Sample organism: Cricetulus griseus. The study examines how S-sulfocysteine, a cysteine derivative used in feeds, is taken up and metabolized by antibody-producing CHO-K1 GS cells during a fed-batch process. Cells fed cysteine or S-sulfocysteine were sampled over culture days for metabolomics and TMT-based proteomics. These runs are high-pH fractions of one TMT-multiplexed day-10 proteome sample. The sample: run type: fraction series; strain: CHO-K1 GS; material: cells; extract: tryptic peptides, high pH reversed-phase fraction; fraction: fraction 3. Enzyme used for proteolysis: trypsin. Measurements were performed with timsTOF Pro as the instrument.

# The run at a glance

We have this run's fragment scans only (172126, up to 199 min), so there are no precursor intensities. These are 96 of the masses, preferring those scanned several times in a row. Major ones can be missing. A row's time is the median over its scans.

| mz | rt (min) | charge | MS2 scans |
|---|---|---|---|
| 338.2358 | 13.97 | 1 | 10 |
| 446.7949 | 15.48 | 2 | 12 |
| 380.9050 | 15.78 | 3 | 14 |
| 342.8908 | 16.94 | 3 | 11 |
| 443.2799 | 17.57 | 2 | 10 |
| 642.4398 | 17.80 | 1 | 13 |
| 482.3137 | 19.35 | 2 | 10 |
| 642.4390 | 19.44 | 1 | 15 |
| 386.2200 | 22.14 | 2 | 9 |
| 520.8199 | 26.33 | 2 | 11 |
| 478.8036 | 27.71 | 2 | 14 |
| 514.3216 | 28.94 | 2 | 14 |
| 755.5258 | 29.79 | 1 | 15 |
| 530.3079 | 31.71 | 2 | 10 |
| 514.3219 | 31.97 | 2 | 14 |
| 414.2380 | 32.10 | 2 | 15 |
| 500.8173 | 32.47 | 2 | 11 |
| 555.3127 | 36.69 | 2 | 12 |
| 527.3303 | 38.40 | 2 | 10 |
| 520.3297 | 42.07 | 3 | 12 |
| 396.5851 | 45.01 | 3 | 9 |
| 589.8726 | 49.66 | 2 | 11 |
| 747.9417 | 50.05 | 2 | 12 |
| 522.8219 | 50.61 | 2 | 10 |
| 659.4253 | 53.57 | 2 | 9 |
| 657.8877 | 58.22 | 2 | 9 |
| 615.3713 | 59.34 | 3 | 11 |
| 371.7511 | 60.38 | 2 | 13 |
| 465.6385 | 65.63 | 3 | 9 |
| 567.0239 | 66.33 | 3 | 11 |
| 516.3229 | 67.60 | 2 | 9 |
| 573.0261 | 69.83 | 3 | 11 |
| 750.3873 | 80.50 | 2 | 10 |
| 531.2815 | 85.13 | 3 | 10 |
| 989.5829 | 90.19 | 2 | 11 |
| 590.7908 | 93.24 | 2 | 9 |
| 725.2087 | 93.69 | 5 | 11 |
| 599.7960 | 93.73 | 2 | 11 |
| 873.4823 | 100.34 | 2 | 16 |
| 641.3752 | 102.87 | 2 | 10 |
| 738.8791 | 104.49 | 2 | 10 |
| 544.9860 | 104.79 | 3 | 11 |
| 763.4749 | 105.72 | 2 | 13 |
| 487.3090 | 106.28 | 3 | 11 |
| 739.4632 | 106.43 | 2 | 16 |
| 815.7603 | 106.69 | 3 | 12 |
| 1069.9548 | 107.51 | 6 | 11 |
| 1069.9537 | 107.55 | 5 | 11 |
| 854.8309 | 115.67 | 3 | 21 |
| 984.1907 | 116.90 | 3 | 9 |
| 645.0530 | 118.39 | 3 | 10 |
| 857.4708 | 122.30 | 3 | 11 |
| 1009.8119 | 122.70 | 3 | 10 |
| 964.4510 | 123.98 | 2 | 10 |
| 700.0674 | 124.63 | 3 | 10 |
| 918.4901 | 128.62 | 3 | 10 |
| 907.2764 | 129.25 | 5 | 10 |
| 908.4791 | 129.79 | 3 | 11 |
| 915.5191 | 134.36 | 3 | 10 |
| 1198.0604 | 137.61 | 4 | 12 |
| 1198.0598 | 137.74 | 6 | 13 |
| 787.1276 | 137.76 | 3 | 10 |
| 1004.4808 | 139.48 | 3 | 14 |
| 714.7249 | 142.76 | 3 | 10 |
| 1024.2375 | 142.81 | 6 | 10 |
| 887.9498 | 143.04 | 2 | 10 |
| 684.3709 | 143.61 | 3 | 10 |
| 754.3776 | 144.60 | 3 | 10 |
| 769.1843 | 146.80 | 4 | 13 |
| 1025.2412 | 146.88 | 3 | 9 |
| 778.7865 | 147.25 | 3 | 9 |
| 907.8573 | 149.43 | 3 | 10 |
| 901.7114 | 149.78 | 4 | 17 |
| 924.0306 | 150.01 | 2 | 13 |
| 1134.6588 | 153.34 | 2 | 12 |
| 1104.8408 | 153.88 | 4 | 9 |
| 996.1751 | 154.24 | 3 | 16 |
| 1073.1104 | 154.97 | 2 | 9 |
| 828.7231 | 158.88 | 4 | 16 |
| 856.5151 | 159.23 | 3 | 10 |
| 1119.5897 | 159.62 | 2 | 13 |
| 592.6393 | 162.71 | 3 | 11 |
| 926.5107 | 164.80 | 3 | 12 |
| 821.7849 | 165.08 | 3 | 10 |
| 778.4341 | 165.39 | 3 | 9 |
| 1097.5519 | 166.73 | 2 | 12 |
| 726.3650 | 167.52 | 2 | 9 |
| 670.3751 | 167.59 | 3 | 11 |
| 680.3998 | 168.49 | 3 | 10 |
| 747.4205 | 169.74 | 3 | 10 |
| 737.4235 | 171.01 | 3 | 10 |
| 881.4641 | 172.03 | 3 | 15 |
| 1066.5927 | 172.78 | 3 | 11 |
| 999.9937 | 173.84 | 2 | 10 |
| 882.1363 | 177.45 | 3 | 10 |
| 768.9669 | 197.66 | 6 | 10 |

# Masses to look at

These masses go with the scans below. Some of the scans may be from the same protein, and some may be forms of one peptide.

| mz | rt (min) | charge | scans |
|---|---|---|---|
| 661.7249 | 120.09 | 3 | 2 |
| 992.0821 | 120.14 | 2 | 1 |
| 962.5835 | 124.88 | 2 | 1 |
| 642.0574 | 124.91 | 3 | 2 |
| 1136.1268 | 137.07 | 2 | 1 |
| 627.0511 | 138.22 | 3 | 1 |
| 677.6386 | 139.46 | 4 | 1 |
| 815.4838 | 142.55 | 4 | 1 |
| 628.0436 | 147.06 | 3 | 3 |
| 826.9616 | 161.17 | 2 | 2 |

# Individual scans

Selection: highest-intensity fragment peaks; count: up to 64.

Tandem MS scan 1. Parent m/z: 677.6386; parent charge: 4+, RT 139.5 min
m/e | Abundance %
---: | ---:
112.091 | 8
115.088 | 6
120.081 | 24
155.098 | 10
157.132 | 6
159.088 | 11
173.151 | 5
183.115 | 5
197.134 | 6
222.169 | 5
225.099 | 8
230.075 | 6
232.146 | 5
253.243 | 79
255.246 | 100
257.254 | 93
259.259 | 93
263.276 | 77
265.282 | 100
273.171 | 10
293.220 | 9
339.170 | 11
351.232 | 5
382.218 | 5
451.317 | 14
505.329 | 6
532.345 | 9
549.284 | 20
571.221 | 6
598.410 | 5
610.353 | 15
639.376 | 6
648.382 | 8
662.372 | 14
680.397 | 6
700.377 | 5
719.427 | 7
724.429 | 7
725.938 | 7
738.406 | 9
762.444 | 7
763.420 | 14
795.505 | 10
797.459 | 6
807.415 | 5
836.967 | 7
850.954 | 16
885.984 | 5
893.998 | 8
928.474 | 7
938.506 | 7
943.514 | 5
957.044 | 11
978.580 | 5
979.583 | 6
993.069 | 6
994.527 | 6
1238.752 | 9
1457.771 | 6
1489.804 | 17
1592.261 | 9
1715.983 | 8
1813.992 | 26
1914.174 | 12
First choice: (+304.21)-DELTLDNLTRPQLVALC(+57.02)K(+304.21)
Estimated probability: 90%
From: Mitochondrial proton/calcium exchanger protein (Letm1, A0A9J7EYX3)
Assignments: {"451.317": "y1+", "549.284": "b2+", "662.372": "b3+", "724.429": "y3+", "738.406": "b10++", "763.420": "b4+", "850.954": "b12++", "957.044": "b14++", "1457.771": "b10-H2O+", "1813.992": "b13+"}

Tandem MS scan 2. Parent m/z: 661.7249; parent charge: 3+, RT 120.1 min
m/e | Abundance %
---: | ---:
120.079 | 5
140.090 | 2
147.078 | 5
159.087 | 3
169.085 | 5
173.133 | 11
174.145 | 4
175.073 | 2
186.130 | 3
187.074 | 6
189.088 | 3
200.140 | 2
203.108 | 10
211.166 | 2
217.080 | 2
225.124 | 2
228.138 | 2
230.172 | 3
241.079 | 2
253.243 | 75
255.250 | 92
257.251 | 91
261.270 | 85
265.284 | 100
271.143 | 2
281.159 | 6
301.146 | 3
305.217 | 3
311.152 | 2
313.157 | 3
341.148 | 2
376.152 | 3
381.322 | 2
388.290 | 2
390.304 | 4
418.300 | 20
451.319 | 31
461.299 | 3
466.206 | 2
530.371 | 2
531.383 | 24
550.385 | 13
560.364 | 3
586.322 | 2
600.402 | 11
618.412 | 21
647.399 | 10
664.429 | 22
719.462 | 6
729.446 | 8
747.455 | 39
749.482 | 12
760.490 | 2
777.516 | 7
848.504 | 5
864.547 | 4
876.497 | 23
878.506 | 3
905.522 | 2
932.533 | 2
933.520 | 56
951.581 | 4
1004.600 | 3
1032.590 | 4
First choice: (+304.21)-LISEEGVSSLNVK(+304.21)
Estimated probability: 99%
From: Mitochondrial proton/calcium exchanger protein (Letm1, A0A9J7EYX3)
Assignments: {"390.304": "a1+", "418.300": "b1+", "451.319": "y1+", "531.383": "b2+", "550.385": "y2+", "600.402": "b3-H2O+", "618.412": "b3+", "647.399": "y3-NH3+", "664.429": "y3+", "719.462": "a4+", "729.446": "b4-H2O+", "747.455": "b4+", "760.490": "y4-NH3+", "777.516": "y4+", "848.504": "a5+", "864.547": "y5+", "876.497": "b5+", "905.522": "a6+", "933.520": "b6+", "951.581": "y6+", "1004.600": "a7+", "1032.590": "b7+"}

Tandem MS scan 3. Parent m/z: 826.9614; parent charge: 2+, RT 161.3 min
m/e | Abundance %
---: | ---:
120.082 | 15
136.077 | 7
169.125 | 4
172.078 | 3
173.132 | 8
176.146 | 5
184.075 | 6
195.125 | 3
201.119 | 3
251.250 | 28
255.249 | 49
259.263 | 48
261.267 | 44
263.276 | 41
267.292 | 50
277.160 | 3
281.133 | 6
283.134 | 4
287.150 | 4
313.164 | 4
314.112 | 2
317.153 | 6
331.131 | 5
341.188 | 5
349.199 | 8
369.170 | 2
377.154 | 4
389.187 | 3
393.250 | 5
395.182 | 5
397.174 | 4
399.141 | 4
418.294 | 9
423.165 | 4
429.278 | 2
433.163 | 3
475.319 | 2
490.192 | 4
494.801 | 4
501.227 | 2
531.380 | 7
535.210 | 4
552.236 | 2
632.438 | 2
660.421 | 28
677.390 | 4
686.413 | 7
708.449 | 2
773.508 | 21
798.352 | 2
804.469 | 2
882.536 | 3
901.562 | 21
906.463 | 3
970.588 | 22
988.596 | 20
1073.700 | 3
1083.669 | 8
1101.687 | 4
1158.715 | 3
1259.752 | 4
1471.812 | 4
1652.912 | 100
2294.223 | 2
First choice: (+304.21)-LLELQSIGTNNF
Estimated probability: 99%
From: Mitochondrial proton/calcium exchanger protein (Letm1, A0A9J7EYX3)
Assignments: {"120.082": "F immonium", "418.294": "b1+", "531.380": "b2+", "535.210": "y5-NH3+", "552.236": "y5+", "632.438": "a3+", "660.421": "b3+", "773.508": "b4+", "901.562": "b5+", "970.588": "b6-H2O+", "988.596": "b6+", "1083.669": "b7-H2O+", "1101.687": "b7+", "1158.715": "b8+", "1259.752": "b9+", "1652.912": "parent+"}

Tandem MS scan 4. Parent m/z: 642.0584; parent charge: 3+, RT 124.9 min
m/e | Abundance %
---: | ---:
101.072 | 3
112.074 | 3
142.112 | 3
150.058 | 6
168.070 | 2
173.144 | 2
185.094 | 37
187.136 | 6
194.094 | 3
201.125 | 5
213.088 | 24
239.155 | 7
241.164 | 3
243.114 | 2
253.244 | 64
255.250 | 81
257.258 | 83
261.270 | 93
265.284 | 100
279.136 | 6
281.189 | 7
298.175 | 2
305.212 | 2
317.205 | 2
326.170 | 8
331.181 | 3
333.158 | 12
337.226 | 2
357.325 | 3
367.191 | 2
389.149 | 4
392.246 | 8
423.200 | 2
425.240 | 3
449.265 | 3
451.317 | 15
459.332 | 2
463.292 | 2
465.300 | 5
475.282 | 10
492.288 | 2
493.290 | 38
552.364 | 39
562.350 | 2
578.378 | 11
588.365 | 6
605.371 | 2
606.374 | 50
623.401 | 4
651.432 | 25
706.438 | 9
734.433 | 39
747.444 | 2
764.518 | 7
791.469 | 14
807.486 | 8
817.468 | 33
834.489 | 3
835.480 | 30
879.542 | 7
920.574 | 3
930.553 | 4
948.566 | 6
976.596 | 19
First choice: (+304.21)-STLQTLPDIVTK(+304.21)
Estimated probability: 99%
From: Mitochondrial proton/calcium exchanger protein (Letm1, A0A9J7EYX3)
Assignments: {"305.212": "tag ion", "326.170": "int. LPD", "392.246": "b1+", "425.240": "int. PDIV", "451.317": "y1+", "465.300": "a2+", "475.282": "b2-H2O+", "493.290": "b2+", "552.364": "y2+", "578.378": "a3+", "588.365": "b3-H2O+", "606.374": "b3+", "651.432": "y3+", "706.438": "a4+", "734.433": "b4+", "764.518": "y4+", "807.486": "a5+", "817.468": "b5-H2O+", "835.480": "b5+", "879.542": "y5+", "920.574": "a6+", "930.553": "b6-H2O+", "948.566": "b6+", "976.596": "y6+"}

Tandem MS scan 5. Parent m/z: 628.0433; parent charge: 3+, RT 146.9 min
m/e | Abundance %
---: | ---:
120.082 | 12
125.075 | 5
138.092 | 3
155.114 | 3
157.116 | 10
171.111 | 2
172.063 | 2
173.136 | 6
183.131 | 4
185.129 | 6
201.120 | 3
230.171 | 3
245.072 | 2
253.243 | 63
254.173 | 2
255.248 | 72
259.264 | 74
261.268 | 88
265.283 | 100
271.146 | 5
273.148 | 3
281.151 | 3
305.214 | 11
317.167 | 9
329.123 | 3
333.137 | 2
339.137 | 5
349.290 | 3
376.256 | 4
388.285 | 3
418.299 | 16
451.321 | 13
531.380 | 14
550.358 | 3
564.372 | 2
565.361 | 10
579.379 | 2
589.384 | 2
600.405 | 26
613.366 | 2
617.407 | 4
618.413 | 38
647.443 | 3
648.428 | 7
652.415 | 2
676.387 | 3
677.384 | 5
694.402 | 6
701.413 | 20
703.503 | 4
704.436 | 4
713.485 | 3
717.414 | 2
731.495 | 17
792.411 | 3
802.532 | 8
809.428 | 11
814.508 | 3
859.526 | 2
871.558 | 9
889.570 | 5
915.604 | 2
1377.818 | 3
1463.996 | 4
First choice: (+304.21)-LISLASALDENK(+304.21)
Estimated probability: 99%
From: Mitochondrial proton/calcium exchanger protein (Letm1, A0A9J7EYX3)
Assignments: {"305.214": "tag ion", "418.299": "b1+", "451.321": "y1+", "531.380": "b2+", "565.361": "y2+", "600.405": "b3-H2O+", "618.413": "b3+", "676.387": "y3-H2O+", "694.402": "y3+", "703.503": "a4+", "713.485": "b4-H2O+", "731.495": "b4+", "802.532": "b5+", "809.428": "y4+", "871.558": "b6-H2O+", "889.570": "b6+"}

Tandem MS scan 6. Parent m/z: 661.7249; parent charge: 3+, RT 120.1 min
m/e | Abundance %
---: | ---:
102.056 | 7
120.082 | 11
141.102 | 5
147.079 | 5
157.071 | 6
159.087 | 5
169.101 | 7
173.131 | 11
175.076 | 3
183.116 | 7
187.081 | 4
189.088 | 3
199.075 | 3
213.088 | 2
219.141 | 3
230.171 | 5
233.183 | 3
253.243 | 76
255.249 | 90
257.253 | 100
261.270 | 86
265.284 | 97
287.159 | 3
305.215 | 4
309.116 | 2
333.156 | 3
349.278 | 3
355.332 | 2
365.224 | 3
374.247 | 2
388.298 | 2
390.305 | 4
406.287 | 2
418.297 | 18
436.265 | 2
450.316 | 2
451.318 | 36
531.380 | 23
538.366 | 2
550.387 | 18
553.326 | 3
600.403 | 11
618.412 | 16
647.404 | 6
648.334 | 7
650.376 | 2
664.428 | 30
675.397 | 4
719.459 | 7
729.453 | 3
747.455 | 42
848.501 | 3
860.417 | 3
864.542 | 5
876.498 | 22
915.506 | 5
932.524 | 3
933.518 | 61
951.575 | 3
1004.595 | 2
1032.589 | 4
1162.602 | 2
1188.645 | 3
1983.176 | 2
Same precursor as scan 2 and at about the same time. Shared peaks include that scan's b5+, b6+, b7+, y1+, y2+, y3+, y5+ and y6+.
First choice: (+304.21)-LISEEGVSSLNVK(+304.21)
Estimated probability: 99%
From: Mitochondrial proton/calcium exchanger protein (Letm1, A0A9J7EYX3)
Assignments: {"102.056": "E immonium", "305.215": "tag ion", "390.305": "a1+", "418.297": "b1+", "451.318": "y1+", "531.380": "b2+", "550.387": "y2+", "600.403": "b3-H2O+", "618.412": "b3+", "647.404": "y3-NH3+", "664.428": "y3+", "719.459": "a4+", "747.455": "b4+", "848.501": "a5+", "864.542": "y5+", "876.498": "b5+", "915.506": "b6-H2O+", "933.518": "b6+", "951.575": "y6+", "1004.595": "a7+", "1032.589": "b7+", "1188.645": "b9-H2O+"}

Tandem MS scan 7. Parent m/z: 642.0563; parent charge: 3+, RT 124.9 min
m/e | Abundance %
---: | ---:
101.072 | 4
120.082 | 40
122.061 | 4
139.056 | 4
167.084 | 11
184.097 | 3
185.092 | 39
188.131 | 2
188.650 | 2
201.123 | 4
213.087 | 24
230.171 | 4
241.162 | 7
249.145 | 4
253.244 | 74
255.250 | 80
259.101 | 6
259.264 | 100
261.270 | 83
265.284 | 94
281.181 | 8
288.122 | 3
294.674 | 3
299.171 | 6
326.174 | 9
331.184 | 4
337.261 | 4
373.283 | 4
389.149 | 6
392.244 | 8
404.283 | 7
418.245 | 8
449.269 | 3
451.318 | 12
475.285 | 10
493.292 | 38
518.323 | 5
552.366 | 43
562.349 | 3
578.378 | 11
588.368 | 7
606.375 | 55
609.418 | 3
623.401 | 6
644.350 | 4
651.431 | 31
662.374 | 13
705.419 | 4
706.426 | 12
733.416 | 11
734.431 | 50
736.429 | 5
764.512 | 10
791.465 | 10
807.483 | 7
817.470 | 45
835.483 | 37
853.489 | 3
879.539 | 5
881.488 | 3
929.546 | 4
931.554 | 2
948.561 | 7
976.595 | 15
Same precursor as scan 4 and at about the same time. Recurring here: that scan's b5+, b6+, y1+, y2+, y3+, y4+, y5+ and y6+.
First choice: (+304.21)-STLQTLPDIVTK(+304.21)
Estimated probability: 99%
From: Mitochondrial proton/calcium exchanger protein (Letm1, A0A9J7EYX3)
Assignments: {"392.244": "b1+", "451.318": "y1+", "475.285": "b2-H2O+", "493.292": "b2+", "552.366": "y2+", "578.378": "a3+", "588.368": "b3-H2O+", "606.375": "b3+", "651.431": "y3+", "734.431": "b4+", "764.512": "y4+", "807.483": "a5+", "817.470": "b5-H2O+", "835.483": "b5+", "879.539": "y5+", "948.561": "b6+", "976.595": "y6+"}

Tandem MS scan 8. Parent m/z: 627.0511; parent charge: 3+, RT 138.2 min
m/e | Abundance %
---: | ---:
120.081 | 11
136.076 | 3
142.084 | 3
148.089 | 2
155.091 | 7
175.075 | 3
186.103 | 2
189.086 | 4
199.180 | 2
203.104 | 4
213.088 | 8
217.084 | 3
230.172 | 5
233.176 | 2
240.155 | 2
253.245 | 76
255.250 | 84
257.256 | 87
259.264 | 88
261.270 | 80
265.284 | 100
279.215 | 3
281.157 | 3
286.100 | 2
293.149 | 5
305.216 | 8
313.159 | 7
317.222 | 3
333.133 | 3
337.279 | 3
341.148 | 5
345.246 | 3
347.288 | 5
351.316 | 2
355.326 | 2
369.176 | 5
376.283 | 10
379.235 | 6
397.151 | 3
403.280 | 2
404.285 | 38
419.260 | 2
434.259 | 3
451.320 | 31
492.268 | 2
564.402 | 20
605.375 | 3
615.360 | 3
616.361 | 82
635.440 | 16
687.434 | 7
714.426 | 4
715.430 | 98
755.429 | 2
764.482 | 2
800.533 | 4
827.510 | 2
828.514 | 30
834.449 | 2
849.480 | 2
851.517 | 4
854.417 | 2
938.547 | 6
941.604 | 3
First choice: (+304.21)-VPDVILSSEALK(+304.21)
Estimated probability: 99%
From: Mitochondrial proton/calcium exchanger protein (Letm1, A0A9J7EYX3)
Assignments: {"305.216": "tag ion", "376.283": "a1+", "404.285": "b1+", "451.320": "y1+", "564.402": "y2+", "616.361": "b3+", "635.440": "y3+", "687.434": "a4+", "715.430": "b4+", "764.482": "y4+", "828.514": "b5+", "851.517": "y5+", "938.547": "y6+", "941.604": "b6+"}

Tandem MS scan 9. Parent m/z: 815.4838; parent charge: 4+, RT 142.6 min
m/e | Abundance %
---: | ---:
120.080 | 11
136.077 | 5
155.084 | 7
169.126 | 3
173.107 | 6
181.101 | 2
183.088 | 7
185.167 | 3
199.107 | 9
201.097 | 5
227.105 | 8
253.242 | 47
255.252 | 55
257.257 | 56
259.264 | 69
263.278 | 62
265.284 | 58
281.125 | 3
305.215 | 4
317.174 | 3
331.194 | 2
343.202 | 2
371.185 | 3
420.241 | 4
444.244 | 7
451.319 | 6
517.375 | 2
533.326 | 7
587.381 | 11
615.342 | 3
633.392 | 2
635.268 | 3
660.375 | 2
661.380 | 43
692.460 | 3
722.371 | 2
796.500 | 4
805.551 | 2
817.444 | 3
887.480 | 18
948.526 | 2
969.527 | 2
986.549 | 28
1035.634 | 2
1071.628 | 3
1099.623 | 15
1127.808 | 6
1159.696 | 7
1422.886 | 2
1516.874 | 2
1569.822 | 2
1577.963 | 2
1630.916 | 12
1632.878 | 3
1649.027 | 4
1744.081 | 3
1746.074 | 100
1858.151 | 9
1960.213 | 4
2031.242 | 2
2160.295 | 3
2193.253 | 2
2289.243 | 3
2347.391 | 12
First choice: (+304.21)-DIQPEVLEATIPGK(+304.21)PGAELQLK(+304.21)
Estimated probability: 99%
From: Mitochondrial proton/calcium exchanger protein (Letm1, A0A9J7EYX3)
Assignments: {"305.215": "tag ion", "420.241": "b1+", "451.319": "y1+", "533.326": "b2+", "587.381": "int. PGK(+304.21)", "633.392": "a3+", "661.380": "b3+", "692.460": "y3+", "796.500": "y9++", "805.551": "y4+", "887.480": "b5+", "969.527": "b6-NH3+", "986.549": "b6+", "1071.628": "y15-H2O++", "1099.623": "b7+", "1159.696": "y8+", "1649.027": "y10+", "1746.074": "y11+", "1960.213": "y13+", "2031.242": "y14+", "2160.295": "y15+"}

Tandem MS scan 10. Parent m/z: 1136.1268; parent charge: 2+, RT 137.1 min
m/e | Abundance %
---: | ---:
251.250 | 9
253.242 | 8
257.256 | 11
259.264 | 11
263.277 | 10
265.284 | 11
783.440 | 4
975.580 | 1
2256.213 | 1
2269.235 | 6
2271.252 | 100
First choice: (+304.21)-AMYLPDTLSPADQLK(+304.21)
Estimated probability: 60%
From: Mitochondrial proton/calcium exchanger protein (Letm1, A0A9J7EYX3), if the peptide is right
Assignments: {"783.440": "b4+", "975.580": "y6+", "2271.252": "parent+"}

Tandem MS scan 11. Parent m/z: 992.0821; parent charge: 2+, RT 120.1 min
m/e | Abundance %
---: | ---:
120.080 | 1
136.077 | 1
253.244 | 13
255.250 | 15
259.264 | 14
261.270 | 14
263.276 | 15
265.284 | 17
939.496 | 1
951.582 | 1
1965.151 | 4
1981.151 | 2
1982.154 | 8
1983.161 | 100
First choice: (+304.21)-LISEEGVSSLNVK(+304.21)
Estimated probability: 60%
From: Mitochondrial proton/calcium exchanger protein (Letm1, A0A9J7EYX3), if the peptide is right
Assignments: {"951.582": "y6+", "1983.161": "parent+"}

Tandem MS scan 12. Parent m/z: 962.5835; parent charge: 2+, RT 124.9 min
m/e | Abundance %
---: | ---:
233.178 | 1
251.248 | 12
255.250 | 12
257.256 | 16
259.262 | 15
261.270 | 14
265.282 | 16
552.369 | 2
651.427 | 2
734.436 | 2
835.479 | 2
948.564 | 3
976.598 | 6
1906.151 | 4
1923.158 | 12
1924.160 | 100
Same neutral mass as scan 4, at another charge and at about the same time. Shared peaks include that scan's b4+, b5+, b6+, y2+, y3+ and y6+.
First choice: (+304.21)-STLQTLPDIVTK(+304.21)
Estimated probability: 90%
From: Mitochondrial proton/calcium exchanger protein (Letm1, A0A9J7EYX3)
Assignments: {"552.369": "y2+", "651.427": "y3+", "734.436": "b4+", "835.479": "b5+", "948.564": "b6+", "976.598": "y6+", "1924.160": "parent+"}

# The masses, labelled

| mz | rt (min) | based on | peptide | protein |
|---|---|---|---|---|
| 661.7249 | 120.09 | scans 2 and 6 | (+304.21)-LISEEGVSSLNVK(+304.21) | Letm1 |
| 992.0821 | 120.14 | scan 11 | (+304.21)-LISEEGVSSLNVK(+304.21) (uncertain) | Letm1, if the peptide is right |
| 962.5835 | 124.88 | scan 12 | (+304.21)-STLQTLPDIVTK(+304.21) | Letm1 |
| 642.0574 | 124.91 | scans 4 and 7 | (+304.21)-STLQTLPDIVTK(+304.21) | Letm1 |
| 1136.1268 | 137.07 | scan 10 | (+304.21)-AMYLPDTLSPADQLK(+304.21) (uncertain) | Letm1, if the peptide is right |
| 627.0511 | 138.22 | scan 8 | (+304.21)-VPDVILSSEALK(+304.21) | Letm1 |
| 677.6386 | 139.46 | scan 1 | (+304.21)-DELTLDNLTRPQLVALC(+57.02)K(+304.21) | Letm1 |
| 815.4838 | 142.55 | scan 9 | (+304.21)-DIQPEVLEATIPGK(+304.21)PGAELQLK(+304.21) | Letm1 |
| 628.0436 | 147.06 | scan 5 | (+304.21)-LISLASALDENK(+304.21) | Letm1 |
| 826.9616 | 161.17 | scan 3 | (+304.21)-LLELQSIGTNNF | Letm1 |

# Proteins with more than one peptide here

- Scans 1, 2, 3, 4, 5, 6, 7, 8, 9 and 12: 7 peptides of Mitochondrial proton/calcium exchanger protein (Letm1, A0A9J7EYX3). These scans cover residues 458-487, 505-517, 579-590, 637-670 and 812-823 of its 883 residues. Scans 10 and 11 may belong here too.